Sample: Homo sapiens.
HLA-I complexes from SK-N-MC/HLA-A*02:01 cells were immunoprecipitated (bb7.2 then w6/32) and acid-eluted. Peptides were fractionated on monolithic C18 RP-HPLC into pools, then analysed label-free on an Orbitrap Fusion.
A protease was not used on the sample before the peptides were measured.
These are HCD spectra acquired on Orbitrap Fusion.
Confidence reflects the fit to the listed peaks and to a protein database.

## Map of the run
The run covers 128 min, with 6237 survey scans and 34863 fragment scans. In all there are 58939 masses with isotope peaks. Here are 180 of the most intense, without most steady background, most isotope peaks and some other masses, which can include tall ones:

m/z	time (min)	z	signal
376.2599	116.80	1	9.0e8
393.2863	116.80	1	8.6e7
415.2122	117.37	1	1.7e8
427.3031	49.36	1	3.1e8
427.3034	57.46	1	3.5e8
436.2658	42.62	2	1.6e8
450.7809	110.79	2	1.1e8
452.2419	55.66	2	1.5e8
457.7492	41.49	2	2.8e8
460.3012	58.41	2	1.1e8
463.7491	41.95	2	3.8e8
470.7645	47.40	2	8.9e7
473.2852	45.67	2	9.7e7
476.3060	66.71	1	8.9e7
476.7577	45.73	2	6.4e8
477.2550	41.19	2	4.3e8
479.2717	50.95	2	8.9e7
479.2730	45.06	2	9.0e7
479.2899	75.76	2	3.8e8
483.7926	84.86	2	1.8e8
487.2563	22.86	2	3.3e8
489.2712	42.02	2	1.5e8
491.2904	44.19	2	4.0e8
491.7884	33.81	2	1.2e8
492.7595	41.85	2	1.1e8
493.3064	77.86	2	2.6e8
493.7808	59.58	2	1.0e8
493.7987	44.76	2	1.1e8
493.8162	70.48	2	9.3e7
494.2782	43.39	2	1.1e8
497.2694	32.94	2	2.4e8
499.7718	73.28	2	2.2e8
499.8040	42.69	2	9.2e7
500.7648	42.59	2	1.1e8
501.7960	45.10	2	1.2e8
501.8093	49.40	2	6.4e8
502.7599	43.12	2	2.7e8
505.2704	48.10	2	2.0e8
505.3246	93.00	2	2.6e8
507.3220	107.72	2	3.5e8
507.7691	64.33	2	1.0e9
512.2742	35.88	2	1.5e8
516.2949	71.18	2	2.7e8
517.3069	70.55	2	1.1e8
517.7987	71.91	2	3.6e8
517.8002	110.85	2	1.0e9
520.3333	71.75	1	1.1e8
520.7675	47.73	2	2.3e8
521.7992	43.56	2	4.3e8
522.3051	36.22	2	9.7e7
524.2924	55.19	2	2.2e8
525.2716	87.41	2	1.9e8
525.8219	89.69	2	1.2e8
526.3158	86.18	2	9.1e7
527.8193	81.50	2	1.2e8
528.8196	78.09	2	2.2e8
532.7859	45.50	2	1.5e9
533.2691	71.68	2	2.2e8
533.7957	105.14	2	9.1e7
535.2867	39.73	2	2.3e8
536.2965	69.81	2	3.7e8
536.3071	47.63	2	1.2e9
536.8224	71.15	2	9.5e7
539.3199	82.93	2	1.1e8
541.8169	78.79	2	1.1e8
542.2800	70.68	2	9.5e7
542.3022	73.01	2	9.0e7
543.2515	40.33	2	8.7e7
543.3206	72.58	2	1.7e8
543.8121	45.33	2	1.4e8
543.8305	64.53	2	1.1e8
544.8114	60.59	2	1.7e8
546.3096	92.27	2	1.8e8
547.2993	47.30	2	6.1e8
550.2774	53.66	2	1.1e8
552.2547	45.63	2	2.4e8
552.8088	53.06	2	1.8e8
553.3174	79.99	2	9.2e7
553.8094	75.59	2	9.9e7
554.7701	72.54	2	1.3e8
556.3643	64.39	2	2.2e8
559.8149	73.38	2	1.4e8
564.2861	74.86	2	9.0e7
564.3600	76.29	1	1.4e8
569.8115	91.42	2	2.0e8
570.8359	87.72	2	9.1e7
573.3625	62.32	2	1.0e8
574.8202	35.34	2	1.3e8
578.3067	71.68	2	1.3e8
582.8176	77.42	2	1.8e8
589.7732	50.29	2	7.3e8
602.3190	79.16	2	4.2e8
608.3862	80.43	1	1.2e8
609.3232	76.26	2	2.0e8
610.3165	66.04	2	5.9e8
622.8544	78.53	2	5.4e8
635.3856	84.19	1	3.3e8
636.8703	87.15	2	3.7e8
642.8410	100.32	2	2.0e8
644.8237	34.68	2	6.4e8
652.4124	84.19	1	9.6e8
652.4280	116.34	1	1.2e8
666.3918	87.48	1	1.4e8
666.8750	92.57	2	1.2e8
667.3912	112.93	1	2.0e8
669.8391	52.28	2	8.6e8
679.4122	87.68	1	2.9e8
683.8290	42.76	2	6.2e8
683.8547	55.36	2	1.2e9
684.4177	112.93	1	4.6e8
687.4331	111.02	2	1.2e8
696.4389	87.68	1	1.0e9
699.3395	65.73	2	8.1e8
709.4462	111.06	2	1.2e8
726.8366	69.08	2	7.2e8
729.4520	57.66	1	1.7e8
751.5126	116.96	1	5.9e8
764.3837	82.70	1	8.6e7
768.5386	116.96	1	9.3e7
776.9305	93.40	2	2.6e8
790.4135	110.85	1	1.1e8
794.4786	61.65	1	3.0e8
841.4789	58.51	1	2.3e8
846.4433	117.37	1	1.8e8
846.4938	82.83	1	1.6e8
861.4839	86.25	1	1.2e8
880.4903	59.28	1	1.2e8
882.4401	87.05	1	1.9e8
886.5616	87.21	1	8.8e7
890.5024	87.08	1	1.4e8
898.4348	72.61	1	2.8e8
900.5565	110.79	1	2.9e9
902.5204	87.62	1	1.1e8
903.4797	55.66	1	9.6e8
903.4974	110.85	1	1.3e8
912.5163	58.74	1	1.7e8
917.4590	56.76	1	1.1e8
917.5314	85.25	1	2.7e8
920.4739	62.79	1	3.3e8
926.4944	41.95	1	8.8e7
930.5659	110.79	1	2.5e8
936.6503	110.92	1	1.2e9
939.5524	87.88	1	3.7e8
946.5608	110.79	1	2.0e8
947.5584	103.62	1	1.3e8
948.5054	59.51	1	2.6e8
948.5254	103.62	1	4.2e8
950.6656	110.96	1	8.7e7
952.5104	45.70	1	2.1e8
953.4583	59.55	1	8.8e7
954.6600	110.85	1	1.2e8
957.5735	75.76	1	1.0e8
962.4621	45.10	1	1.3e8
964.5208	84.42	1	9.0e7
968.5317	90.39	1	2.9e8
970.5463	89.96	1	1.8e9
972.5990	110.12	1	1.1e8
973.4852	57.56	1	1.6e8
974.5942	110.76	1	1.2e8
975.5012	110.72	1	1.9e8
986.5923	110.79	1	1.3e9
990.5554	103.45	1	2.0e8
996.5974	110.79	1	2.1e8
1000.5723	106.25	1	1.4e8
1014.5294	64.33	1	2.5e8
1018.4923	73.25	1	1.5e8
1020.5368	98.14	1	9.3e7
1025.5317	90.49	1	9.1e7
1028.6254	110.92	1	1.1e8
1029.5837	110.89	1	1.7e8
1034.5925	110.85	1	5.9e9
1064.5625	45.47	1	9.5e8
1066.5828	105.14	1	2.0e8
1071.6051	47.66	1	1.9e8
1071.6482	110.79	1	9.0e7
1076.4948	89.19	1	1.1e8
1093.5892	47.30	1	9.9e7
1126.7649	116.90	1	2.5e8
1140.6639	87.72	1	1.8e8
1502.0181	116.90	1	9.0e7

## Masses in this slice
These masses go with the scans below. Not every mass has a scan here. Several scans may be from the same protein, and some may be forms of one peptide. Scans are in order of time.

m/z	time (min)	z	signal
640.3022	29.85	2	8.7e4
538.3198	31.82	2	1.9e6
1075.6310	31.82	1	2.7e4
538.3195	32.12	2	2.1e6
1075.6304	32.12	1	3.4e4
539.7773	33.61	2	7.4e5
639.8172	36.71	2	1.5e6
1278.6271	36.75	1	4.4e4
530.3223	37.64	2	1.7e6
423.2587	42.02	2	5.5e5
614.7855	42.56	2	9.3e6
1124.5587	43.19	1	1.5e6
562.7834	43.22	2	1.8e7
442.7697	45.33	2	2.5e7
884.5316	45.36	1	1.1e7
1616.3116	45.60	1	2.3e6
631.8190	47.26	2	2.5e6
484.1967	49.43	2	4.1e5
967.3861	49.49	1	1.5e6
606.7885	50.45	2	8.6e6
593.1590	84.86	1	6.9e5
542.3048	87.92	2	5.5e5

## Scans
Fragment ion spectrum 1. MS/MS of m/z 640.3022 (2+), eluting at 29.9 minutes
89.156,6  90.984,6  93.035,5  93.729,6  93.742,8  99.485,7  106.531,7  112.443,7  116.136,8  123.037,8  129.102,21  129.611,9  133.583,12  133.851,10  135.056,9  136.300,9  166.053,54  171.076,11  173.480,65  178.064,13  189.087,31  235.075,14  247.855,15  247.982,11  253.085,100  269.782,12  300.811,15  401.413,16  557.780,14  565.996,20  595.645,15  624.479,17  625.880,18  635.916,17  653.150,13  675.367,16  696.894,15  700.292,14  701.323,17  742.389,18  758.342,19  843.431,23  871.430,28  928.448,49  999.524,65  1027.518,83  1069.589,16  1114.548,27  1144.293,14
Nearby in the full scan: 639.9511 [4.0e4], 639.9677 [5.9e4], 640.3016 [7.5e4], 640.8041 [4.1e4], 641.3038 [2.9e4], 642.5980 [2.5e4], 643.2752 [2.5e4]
Potential peptides: no peptide assigned

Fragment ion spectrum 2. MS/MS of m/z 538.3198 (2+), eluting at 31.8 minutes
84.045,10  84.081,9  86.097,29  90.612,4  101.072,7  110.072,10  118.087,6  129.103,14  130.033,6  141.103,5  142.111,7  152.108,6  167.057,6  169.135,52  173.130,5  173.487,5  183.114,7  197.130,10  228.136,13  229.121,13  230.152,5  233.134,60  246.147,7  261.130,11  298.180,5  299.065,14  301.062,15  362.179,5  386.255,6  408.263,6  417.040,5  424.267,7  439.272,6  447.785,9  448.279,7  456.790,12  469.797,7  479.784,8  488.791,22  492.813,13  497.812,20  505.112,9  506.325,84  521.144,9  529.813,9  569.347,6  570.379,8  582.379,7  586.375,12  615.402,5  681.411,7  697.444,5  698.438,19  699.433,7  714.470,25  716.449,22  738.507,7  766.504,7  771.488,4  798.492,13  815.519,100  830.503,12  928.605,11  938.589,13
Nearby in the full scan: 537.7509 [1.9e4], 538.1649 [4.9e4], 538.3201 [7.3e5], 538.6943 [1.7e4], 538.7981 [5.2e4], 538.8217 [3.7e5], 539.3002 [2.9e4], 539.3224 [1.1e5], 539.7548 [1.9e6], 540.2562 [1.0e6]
Potential peptides:
#1 M[Oxidation]ITKRLAQV [0.99]
Fragment matches: 118.09: y1+ | 246.15: y2+ | 586.38: y5+ | 714.47: y6+ | 815.52: y7+ | 408.26: y7++ | 928.61: y8+ | 261.13: b2+ | 362.18: b3+ | 830.50: b7+ | 479.78: b8++ | 228.14: y2-H2O+ | 229.12: y2-NH3+ | 569.35: y5-NH3+ | 697.44: y6-NH3+ | 798.49: y7-NH3+ | 197.13: b2-CH4SO+ | 298.18: b3-CH4SO+ | 582.38: b5-CH4SO+ | 766.50: b7-CH4SO+ | 233.13: a2+ | 506.33: parent-CH4SO++ | 529.81: parent-NH3++ | 386.26: int TKR | 84.05: immonium Q-NH3 | 84.08: immonium K-NH3 | 86.10: immonium L/I | 101.07: immonium Q

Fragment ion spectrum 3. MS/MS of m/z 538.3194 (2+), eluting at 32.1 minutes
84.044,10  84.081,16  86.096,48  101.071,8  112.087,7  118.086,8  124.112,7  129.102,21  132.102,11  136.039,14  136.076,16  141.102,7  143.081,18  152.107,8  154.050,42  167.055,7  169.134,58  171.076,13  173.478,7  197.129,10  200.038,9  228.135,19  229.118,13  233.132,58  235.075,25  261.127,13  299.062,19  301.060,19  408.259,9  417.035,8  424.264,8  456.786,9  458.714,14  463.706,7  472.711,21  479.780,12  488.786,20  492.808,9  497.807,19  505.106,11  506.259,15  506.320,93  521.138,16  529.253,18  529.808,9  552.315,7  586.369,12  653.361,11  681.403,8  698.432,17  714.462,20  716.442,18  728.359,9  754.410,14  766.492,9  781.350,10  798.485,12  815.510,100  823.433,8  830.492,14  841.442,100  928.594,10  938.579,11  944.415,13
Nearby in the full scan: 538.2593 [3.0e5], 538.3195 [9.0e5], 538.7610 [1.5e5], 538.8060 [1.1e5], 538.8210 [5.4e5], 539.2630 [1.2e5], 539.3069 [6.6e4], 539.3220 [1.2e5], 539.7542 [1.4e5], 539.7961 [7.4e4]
The same precursor as scan 2 and at about the same time. The peaks in common include that scan's b7+, b8++, y1+, y5+, y6+, y7+, y7++ and y8+.
Potential peptides:
#1 M[Oxidation]ITKRLAQV [0.99]
Fragment matches: 118.09: y1+ | 586.37: y5+ | 714.46: y6+ | 815.51: y7+ | 408.26: y7++ | 928.59: y8+ | 261.13: b2+ | 830.49: b7+ | 479.78: b8++ | 228.14: y2-H2O+ | 229.12: y2-NH3+ | 798.49: y7-NH3+ | 197.13: b2-CH4SO+ | 766.49: b7-CH4SO+ | 233.13: a2+ | 506.32: parent-CH4SO++ | 529.81: parent-NH3++ | 84.04: immonium Q-NH3 | 84.08: immonium K-NH3 | 86.10: immonium L/I | 101.07: immonium Q | 112.09: immonium R-NH3
Probably mixed in: SM[Oxidation]STTRTYI, 2+, precursor 538.26. Ions: 132.10: y1+ | 235.08: b2+ | 552.32: y4+ | 653.36: y5+ | 754.41: y6+ | 781.35: b7+ | 841.44: y7+ | 944.42: b8+

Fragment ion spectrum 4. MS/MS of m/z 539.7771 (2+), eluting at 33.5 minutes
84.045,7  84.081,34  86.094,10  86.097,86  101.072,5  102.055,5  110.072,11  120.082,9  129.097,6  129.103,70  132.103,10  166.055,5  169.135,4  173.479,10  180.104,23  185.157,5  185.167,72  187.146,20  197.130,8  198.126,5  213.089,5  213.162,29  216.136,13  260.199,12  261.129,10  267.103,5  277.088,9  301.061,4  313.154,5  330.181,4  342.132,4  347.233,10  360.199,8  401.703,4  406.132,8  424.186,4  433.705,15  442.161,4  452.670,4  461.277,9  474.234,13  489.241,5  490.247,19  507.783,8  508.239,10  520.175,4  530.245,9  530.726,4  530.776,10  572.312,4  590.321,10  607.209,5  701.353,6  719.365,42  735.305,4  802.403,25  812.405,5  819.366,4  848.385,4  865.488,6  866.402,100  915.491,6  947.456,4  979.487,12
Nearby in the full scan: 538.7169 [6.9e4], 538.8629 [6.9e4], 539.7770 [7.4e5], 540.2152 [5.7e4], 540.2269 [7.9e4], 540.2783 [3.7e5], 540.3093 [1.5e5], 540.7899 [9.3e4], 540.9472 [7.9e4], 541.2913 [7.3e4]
Potential peptides:
#1 VLM[Oxidation]EENSKL [0.99]
Fragment matches: 132.10: y1+ | 260.20: y2+ | 347.23: y3+ | 461.28: y4+ | 590.32: y5+ | 719.37: y6+ | 866.40: y7+ | 433.71: y7++ | 979.49: y8+ | 490.25: y8++ | 213.16: b2+ | 360.20: b3+ | 489.24: b4+ | 819.37: b7+ | 947.46: b8+ | 474.23: b8++ | 572.31: y5-H2O+ | 701.35: y6-H2O+ | 802.40: y7-CH4SO+ | 848.39: y7-H2O+ | 401.70: y7-CH4SO++ | 915.49: y8-CH4SO+ | 185.17: a2+ | 507.78: parent-CH4SO++ | 530.78: parent-H2O++ | 198.13: int SK-H2O | 216.14: int SK | 261.13: int LM[Oxidation] | 277.09: int M[Oxidation]E | 330.18: int NSK | 406.13: int M[Oxidation]EE | 520.18: int M[Oxidation]EEN | 84.05: immonium E-H2O | 84.08: immonium K-NH3 | 86.10: immonium L/I | 102.06: immonium E

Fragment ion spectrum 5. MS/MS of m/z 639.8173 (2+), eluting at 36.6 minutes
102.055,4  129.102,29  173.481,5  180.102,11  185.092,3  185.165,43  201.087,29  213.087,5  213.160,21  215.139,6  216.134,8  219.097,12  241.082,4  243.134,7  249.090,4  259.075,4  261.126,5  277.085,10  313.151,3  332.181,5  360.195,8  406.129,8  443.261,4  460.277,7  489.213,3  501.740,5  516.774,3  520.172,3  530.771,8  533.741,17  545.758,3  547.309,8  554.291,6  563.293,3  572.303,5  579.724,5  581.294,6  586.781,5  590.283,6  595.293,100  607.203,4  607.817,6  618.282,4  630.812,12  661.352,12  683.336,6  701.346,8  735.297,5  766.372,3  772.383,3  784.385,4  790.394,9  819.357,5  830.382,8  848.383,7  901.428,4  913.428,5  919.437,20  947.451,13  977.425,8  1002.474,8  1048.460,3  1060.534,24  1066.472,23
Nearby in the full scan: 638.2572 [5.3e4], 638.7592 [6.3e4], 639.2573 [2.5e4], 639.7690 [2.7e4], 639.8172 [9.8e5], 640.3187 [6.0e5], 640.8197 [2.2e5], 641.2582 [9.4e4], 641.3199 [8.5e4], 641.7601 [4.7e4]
Against scan 4, this peptide measures about 200.08 Da heavier. Recurring here: that scan's b2+, b3+, b7+ and b8+. Shifted by that mass: scan 4's y1+ to 332.18 (y3+ here), y2+ to 460.28 (y4+ here), y3+ to 547.31 (y5+ here), y4+ to 661.35 (y6+ here), y5+ to 790.39 (y7+ here).
Potential peptides:
#1 VLM[Oxidation]EENSKLEA [0.99]
Fragment matches: 219.10: y2+ | 332.18: y3+ | 460.28: y4+ | 547.31: y5+ | 661.35: y6+ | 790.39: y7+ | 919.44: y8+ | 1066.47: y9+ | 533.74: y9++ | 590.28: y10++ | 213.16: b2+ | 360.20: b3+ | 618.28: b5+ | 819.36: b7+ | 947.45: b8+ | 1060.53: b9+ | 530.77: b9++ | 595.29: b10++ | 201.09: y2-H2O+ | 772.38: y7-H2O+ | 901.43: y8-H2O+ | 1002.47: y9-CH4SO+ | 1048.46: y9-H2O+ | 501.74: y9-CH4SO++ | 586.78: b10-NH3++ | 185.17: a2+ | 607.82: parent-CH4SO++ | 630.81: parent-H2O++ | 215.14: int LE-CO | 216.13: int SK | 243.13: int LE | 249.09: int M[Oxidation]E-CO | 259.08: int M[Oxidation]E-H2O | 261.13: int LM[Oxidation] | 277.09: int M[Oxidation]E | 406.13: int M[Oxidation]EE | 443.26: int NSKL | 520.17: int M[Oxidation]EEN | 102.06: immonium E

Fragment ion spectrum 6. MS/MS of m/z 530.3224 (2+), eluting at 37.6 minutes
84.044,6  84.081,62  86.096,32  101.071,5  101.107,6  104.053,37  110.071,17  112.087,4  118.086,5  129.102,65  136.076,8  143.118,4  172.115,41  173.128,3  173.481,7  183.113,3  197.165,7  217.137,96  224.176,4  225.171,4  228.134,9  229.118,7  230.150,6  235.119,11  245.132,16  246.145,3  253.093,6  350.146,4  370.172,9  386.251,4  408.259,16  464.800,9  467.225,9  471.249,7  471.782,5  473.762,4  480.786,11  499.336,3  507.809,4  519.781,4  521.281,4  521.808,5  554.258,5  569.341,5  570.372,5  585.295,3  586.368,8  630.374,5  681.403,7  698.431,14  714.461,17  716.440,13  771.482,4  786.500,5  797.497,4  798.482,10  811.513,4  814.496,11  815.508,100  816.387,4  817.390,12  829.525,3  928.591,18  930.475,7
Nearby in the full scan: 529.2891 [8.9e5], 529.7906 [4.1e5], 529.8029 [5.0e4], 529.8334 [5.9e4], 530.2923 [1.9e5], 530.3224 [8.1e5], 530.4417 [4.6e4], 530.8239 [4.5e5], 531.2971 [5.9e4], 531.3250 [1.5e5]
Relative to scan 3, this peptide measures about 15.99 Da lighter. Shared peaks include that scan's y1+, y5+, y6+, y7+, y7++ and y8+. Moved by the same mass, divided by the ion's charge: scan 3's b2+ to 245.13, b7+ to 814.50, b8++ to 471.78.
Potential peptides:
#1 MITKRLAQV [0.99]
Fragment matches: 118.09: y1+ | 246.15: y2+ | 586.37: y5+ | 714.46: y6+ | 815.51: y7+ | 408.26: y7++ | 928.59: y8+ | 464.80: y8++ | 245.13: b2+ | 630.37: b5+ | 814.50: b7+ | 471.78: b8++ | 228.13: y2-H2O+ | 229.12: y2-NH3+ | 569.34: y5-NH3+ | 797.50: y7-H2O+ | 798.48: y7-NH3+ | 217.14: a2+ | 786.50: a7+ | 521.81: parent-NH3++ | 230.15: int TK | 386.25: int TKR | 499.34: int ITKR | 84.04: immonium Q-NH3 | 84.08: immonium K-NH3 | 86.10: immonium L/I | 101.07: immonium Q | 101.11: immonium K | 104.05: immonium M | 112.09: immonium R-NH3
Probably mixed in: KLYVSPHDV, 2+, precursor 529.29. Ions: 370.17: y3+ | 467.23: y4+ | 554.26: y5+ | 816.39: y7+

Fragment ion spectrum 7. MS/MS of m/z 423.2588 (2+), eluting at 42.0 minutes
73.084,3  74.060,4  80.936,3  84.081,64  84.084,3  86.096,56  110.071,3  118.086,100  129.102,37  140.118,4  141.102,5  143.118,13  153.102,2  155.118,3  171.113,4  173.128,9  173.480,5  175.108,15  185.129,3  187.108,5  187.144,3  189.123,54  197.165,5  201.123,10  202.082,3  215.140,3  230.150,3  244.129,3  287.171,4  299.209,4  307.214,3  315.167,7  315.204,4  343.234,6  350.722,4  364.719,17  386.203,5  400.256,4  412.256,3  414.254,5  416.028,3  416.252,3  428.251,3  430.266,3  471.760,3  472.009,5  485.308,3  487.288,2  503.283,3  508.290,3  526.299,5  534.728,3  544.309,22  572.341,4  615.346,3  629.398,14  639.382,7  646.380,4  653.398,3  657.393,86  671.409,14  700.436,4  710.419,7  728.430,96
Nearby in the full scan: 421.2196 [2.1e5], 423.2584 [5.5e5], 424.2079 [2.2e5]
Potential peptides:
#1 KLTAASVGV [0.90]
Fragment matches: 118.09: y1+ | 175.11: y2+ | 503.28: y6+ | 343.23: b3+ | 485.31: b5+ | 572.34: b6+ | 671.41: b7+ | 728.43: b8+ | 364.72: b8++ | 653.40: b7-H2O+ | 710.42: b8-H2O+ | 700.44: a8+ | 414.25: parent-H2O++ | 187.11: int SV | 187.14: int LT-CO | 215.14: int LT | 244.13: int TAA | 315.17: int ASVG | 74.06: immonium T | 84.08: immonium K-NH3 | 86.10: immonium L/I
Probably mixed in: LSSKQLAV, 2+, precursor 423.26. Ions: 189.12: y2+ | 201.12: b2+ | 416.25: b4+ | 430.27: y4+ | 544.31: b5+ | 657.39: b6+

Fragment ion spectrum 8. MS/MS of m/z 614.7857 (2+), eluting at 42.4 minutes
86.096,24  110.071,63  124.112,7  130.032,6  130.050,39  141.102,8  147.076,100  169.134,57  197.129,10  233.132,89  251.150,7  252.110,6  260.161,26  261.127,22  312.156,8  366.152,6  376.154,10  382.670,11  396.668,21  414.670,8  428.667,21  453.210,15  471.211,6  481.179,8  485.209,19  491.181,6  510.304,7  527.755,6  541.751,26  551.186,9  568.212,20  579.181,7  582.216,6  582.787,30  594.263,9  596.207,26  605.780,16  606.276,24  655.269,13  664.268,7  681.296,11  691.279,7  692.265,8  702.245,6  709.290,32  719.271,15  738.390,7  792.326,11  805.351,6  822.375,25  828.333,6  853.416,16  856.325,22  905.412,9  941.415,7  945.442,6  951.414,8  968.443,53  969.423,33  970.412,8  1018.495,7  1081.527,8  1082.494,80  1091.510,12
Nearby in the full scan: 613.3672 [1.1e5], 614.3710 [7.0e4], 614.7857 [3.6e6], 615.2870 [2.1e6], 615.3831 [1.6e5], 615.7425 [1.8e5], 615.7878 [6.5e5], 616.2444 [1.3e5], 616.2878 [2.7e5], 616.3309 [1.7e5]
Potential peptides:
#1 M[Oxidation]LDDNNHLIQ [0.99]
Fragment matches: 147.08: y1+ | 260.16: y2+ | 510.30: y4+ | 738.39: y6+ | 853.42: y7+ | 968.44: y8+ | 1081.53: y9+ | 261.13: b2+ | 376.15: b3+ | 491.18: b4+ | 719.27: b6+ | 856.33: b7+ | 428.67: b7++ | 485.21: b8++ | 1082.49: b9+ | 541.75: b9++ | 130.05: y1-NH3+ | 197.13: b2-CH4SO+ | 312.16: b3-CH4SO+ | 655.27: b6-CH4SO+ | 702.25: b6-NH3+ | 792.33: b7-CH4SO+ | 905.41: b8-CH4SO+ | 1018.50: b9-CH4SO+ | 233.13: a2+ | 828.33: a7+ | 582.79: parent-CH4SO++ | 605.78: parent-H2O++ | 606.28: parent-NH3++ | 251.15: int HL | 252.11: int NH | 366.15: int NNH | 481.18: int DNNH | 86.10: immonium L/I | 110.07: immonium H

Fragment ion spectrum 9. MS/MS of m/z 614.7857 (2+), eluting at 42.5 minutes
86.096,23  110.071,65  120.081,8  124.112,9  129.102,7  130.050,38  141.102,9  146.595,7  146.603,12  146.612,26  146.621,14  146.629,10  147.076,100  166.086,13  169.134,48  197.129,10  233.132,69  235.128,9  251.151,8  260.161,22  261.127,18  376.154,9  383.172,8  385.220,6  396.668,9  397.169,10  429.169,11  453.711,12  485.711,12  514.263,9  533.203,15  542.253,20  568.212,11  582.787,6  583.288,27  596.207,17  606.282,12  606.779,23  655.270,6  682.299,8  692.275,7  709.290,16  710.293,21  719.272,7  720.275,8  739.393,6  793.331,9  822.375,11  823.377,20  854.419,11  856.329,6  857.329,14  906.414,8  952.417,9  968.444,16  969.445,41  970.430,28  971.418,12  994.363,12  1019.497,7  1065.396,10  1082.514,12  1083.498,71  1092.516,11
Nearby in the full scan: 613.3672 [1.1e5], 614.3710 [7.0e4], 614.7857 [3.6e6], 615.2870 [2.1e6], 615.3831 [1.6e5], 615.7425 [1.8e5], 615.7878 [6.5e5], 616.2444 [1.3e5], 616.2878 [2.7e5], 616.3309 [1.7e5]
Same precursor as scan 8 and at about the same time. Recurring here: scan 8's b2+, b3+, b6+, b7+, y1+, y2+ and y8+.
Potential peptides:
#1 M[Oxidation]LDDNNHLIQ [0.99]
Fragment matches: 147.08: y1+ | 260.16: y2+ | 968.44: y8+ | 261.13: b2+ | 376.15: b3+ | 719.27: b6+ | 856.33: b7+ | 130.05: y1-NH3+ | 197.13: b2-CH4SO+ | 655.27: b6-CH4SO+ | 233.13: a2+ | 582.79: parent-CH4SO++ | 86.10: immonium L/I | 110.07: immonium H

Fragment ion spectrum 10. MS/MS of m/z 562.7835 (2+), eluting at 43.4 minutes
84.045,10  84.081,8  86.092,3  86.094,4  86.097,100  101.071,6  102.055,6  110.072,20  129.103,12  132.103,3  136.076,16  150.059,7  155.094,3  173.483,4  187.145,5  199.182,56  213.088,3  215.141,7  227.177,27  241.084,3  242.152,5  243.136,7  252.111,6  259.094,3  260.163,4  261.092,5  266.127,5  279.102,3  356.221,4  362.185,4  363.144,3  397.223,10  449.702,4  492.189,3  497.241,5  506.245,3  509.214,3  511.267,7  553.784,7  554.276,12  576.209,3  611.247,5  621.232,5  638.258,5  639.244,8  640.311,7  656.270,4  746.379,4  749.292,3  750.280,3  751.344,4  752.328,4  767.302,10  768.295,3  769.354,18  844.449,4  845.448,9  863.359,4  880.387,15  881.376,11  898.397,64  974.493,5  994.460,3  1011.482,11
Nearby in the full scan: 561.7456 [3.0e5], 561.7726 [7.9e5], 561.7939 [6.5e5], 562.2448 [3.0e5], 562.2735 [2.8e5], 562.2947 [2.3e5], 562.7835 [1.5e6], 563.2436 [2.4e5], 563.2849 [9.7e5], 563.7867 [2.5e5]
Potential peptides:
#1 LLEEENHQL [0.99]
Fragment matches: 132.10: y1+ | 260.16: y2+ | 397.22: y3+ | 511.27: y4+ | 640.31: y5+ | 769.35: y6+ | 898.40: y7+ | 449.70: y7++ | 1011.48: y8+ | 506.25: y8++ | 227.18: b2+ | 356.22: b3+ | 497.24: b8++ | 242.15: y2-H2O+ | 243.14: y2-NH3+ | 751.34: y6-H2O+ | 752.33: y6-NH3+ | 880.39: y7-H2O+ | 881.38: y7-NH3+ | 994.46: y8-NH3+ | 199.18: a2+ | 553.78: parent-H2O++ | 554.28: parent-NH3++ | 241.08: int EE-H2O | 252.11: int NH | 259.09: int EE | 266.13: int HQ | 509.21: int ENHQ | 84.05: immonium E-H2O | 86.10: immonium L/I | 101.07: immonium Q | 102.06: immonium E | 110.07: immonium H

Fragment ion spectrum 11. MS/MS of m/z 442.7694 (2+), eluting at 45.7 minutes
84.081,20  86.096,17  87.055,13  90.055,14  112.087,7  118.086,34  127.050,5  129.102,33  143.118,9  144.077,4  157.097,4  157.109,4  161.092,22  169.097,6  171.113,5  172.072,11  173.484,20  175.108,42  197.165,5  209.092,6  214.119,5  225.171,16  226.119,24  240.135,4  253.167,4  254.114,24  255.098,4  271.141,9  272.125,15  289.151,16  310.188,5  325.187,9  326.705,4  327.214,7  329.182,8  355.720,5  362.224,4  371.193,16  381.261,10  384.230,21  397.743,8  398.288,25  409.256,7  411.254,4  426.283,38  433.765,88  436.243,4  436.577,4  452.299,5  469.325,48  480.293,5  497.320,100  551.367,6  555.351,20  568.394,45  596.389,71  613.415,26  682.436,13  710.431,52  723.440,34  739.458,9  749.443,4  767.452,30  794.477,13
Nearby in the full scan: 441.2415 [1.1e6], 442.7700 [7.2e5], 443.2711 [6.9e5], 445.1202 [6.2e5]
Potential peptides:
#1 RIGVAVNGV [0.99]
Fragment matches: 118.09: y1+ | 175.11: y2+ | 289.15: y3+ | 327.21: b3+ | 426.28: b4+ | 497.32: b5+ | 596.39: b6+ | 710.43: b7+ | 355.72: b7++ | 767.45: b8+ | 384.23: b8++ | 157.10: y2-H2O+ | 271.14: y3-H2O+ | 272.13: y3-NH3+ | 371.19: y4-NH3+ | 253.17: b2-NH3+ | 310.19: b3-NH3+ | 409.26: b4-NH3+ | 480.29: b5-NH3+ | 749.44: b8-H2O+ | 398.29: a4+ | 469.33: a5+ | 568.39: a6+ | 682.44: a7+ | 739.46: a8+ | 433.77: parent-H2O++ | 143.12: int IG-CO | 144.08: int NG-CO | 171.11: int IG | 172.07: int NG | 214.12: int VN | 86.10: immonium L/I | 87.06: immonium N | 112.09: immonium R-NH3

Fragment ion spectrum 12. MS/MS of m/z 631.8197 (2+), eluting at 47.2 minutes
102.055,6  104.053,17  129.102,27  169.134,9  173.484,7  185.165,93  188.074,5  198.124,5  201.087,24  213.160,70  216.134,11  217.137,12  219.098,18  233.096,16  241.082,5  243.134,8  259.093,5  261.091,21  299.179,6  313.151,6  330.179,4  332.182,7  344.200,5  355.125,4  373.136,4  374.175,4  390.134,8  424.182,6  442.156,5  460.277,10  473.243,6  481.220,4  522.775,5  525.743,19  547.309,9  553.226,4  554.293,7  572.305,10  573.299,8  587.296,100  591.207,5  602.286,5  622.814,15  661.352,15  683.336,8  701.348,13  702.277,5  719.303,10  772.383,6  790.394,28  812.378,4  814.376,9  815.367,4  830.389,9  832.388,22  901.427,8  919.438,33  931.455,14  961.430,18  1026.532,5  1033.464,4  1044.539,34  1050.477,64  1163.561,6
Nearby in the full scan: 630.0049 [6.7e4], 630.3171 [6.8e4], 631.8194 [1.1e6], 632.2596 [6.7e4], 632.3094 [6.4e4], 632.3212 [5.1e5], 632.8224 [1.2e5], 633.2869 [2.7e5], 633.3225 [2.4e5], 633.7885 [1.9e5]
Relative to scan 5, the neutral mass is about 16.00 Da lighter. Shared peaks include scan 5's b2+, y2+, y3+, y4+, y5+, y6+, y7+ and y8+. Moved by the same mass, divided by the ion's charge: scan 5's b3+ to 344.20, b5+ to 602.29, b8+ to 931.46, b9+ to 1044.54, b9++ to 522.78.
Potential peptides:
#1 VLMEENSKLEA [0.99]
Fragment matches: 219.10: y2+ | 332.18: y3+ | 460.28: y4+ | 547.31: y5+ | 661.35: y6+ | 790.39: y7+ | 919.44: y8+ | 1050.48: y9+ | 525.74: y9++ | 1163.56: y10+ | 213.16: b2+ | 344.20: b3+ | 473.24: b4+ | 602.29: b5+ | 931.46: b8+ | 1044.54: b9+ | 522.78: b9++ | 587.30: b10++ | 201.09: y2-H2O+ | 772.38: y7-H2O+ | 901.43: y8-H2O+ | 1026.53: b9-H2O+ | 185.17: a2+ | 622.81: parent-H2O++ | 198.12: int SK-H2O | 216.13: int SK | 233.10: int ME-CO | 241.08: int EE-H2O | 243.13: int LE | 259.09: int EE | 261.09: int ME | 330.18: int NSK | 355.13: int EEN-H2O | 373.14: int EEN | 374.18: int LME | 390.13: int MEE | 102.06: immonium E | 104.05: immonium M

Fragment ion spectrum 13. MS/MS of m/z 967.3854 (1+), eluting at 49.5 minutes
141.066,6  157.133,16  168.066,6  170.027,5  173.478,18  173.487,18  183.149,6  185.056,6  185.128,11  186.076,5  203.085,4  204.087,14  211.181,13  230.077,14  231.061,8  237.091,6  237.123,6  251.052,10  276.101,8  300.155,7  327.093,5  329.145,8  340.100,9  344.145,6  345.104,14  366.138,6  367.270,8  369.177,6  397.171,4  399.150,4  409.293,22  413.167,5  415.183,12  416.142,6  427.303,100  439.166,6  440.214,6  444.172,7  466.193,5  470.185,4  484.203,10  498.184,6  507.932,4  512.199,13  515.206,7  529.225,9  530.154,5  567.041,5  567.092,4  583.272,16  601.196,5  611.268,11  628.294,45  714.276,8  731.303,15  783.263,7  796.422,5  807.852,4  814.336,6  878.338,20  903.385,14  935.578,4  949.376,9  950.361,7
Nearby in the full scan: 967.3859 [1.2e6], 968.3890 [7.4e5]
Potential peptides:
#1 ALDDNVCM[Oxidation]A [0.99]
Fragment matches: 237.09: y2+ | 340.10: y3+ | 439.17: y4+ | 783.26: y7+ | 185.13: b2+ | 300.16: b3+ | 415.18: b4+ | 529.23: b5+ | 628.29: b6+ | 731.30: b7+ | 878.34: b8+ | 276.10: y3-CH4SO+ | 397.17: b4-H2O+ | 512.20: b5-NH3+ | 611.27: b6-NH3+ | 714.28: b7-NH3+ | 814.34: b8-CH4SO+ | 157.13: a2+ | 903.39: parent-CH4SO+ | 949.38: parent-H2O+ | 950.36: parent-NH3+ | 329.15: int DNV | 344.15: int LDD | 345.10: int DDN | 444.17: int DDNV

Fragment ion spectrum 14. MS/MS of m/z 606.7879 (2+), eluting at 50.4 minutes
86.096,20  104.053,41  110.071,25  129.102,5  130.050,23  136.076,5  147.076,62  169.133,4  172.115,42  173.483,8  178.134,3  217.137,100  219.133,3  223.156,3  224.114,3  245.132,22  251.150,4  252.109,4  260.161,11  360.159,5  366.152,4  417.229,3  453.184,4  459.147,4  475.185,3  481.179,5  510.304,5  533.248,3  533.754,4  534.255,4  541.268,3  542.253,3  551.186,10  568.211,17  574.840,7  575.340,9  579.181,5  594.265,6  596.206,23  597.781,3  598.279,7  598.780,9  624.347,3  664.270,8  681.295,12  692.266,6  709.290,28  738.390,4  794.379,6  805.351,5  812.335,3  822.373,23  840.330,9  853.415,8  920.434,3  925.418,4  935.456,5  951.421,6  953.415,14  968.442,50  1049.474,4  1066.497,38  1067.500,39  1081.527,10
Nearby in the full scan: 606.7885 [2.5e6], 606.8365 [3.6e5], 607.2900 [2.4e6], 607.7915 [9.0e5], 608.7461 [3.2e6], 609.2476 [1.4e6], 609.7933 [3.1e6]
Relative to scan 8, this peptide measures about 16.00 Da lighter. Recurring here: that scan's y1+, y2+, y4+, y6+, y7+, y8+ and y9+. Shifted by that mass: scan 8's b2+ to 245.13, b3+ to 360.16, b4+ to 475.19, b7+ to 840.33, b9+ to 1066.50.
Potential peptides:
#1 MLDDNNHLIQ [0.99]
Fragment matches: 147.08: y1+ | 260.16: y2+ | 510.30: y4+ | 624.35: y5+ | 738.39: y6+ | 853.42: y7+ | 968.44: y8+ | 1081.53: y9+ | 541.27: y9++ | 245.13: b2+ | 360.16: b3+ | 475.19: b4+ | 840.33: b7+ | 953.42: b8+ | 1066.50: b9+ | 533.75: b9++ | 130.05: y1-NH3+ | 951.42: y8-NH3+ | 1049.47: b9-NH3+ | 217.14: a2+ | 812.34: a7+ | 925.42: a8+ | 597.78: parent-H2O++ | 598.28: parent-NH3++ | 223.16: int HL-CO | 224.11: int NH-CO | 251.15: int HL | 252.11: int NH | 366.15: int NNH | 459.15: int DDNN | 481.18: int DNNH | 86.10: immonium L/I | 104.05: immonium M | 110.07: immonium H | 534.26: b9++ isotope | 598.78: parent-NH3++ isotope | 1067.50: b9+ isotope

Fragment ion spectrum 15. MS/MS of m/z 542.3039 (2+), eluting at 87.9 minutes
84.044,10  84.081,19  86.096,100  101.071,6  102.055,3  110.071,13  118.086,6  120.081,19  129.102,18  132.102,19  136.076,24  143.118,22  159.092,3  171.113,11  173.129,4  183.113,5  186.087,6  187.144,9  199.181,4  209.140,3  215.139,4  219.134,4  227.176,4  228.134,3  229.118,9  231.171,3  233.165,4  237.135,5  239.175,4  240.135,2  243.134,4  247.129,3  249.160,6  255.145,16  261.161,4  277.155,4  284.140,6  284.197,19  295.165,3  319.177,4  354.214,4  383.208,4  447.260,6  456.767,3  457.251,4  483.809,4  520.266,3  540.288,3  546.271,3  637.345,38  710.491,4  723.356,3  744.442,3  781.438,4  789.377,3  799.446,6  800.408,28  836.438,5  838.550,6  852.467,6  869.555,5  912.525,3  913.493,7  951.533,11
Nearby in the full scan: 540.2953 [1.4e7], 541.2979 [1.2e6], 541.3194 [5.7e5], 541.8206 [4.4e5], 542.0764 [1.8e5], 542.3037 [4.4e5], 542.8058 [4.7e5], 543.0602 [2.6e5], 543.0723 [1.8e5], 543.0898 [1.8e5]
Potential peptides:
#1 GLIYPWVHV [0.99]
Fragment matches: 118.09: y1+ | 255.15: y2+ | 354.21: y3+ | 540.29: y4+ | 637.35: y5+ | 319.18: y5++ | 800.41: y6+ | 913.49: y7+ | 457.25: y7++ | 171.11: b2+ | 284.20: b3+ | 447.26: b4+ | 237.14: y2-H2O+ | 143.12: a2+ | 199.18: int LI-CO | 227.18: int LI | 249.16: int IY-CO | 277.16: int IY | 284.14: int PW | 383.21: int PWV | 520.27: int PWVH | 546.27: int YPWV | 86.10: immonium L/I | 110.07: immonium H | 136.08: immonium Y | 159.09: immonium W

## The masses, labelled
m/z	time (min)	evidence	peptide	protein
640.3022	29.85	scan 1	unlabelled	-
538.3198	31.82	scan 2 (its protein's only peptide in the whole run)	M[Oxidation]ITKRLAQV	EMC1 (rests on one peptide)
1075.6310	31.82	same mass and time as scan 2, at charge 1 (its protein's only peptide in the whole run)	M[Oxidation]ITKRLAQV	EMC1 (rests on one peptide)
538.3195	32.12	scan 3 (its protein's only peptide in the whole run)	M[Oxidation]ITKRLAQV	EMC1 (rests on one peptide)
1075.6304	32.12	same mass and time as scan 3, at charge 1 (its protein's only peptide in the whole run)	M[Oxidation]ITKRLAQV	EMC1 (rests on one peptide)
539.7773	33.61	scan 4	VLM[Oxidation]EENSKL	HAP1
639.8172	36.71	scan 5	VLM[Oxidation]EENSKLEA	HAP1
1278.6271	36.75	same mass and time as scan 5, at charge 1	VLM[Oxidation]EENSKLEA	HAP1
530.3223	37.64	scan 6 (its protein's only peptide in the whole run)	MITKRLAQV	EMC1 (rests on one peptide)
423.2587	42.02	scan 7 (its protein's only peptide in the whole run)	KLTAASVGV	SOD2 (rests on one peptide)
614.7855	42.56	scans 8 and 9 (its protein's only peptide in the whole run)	M[Oxidation]LDDNNHLIQ	SS18 (rests on one peptide)
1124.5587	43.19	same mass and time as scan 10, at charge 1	LLEEENHQL	HAP1
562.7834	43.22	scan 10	LLEEENHQL	HAP1
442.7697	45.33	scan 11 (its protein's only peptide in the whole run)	RIGVAVNGV	TCEA3 (rests on one peptide)
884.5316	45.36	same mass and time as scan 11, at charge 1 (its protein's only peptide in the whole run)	RIGVAVNGV	TCEA3 (rests on one peptide)
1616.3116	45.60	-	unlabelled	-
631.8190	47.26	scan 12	VLMEENSKLEA	HAP1
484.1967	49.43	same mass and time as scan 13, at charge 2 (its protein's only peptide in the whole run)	ALDDNVCM[Oxidation]A	PSMA7 (rests on one peptide)
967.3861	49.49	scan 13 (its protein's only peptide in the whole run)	ALDDNVCM[Oxidation]A	PSMA7 (rests on one peptide)
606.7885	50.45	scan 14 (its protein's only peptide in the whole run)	MLDDNNHLIQ	SS18 (rests on one peptide)
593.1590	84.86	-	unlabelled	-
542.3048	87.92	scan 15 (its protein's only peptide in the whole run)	GLIYPWVHV	HPS3 (rests on one peptide)

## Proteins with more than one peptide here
- Scans 4, 5, 10 and 12: 3 peptides of Huntingtin-associated protein 1 (HAP1, P54257). These scans cover residues 220-230 and 323-331 of its 671 residues.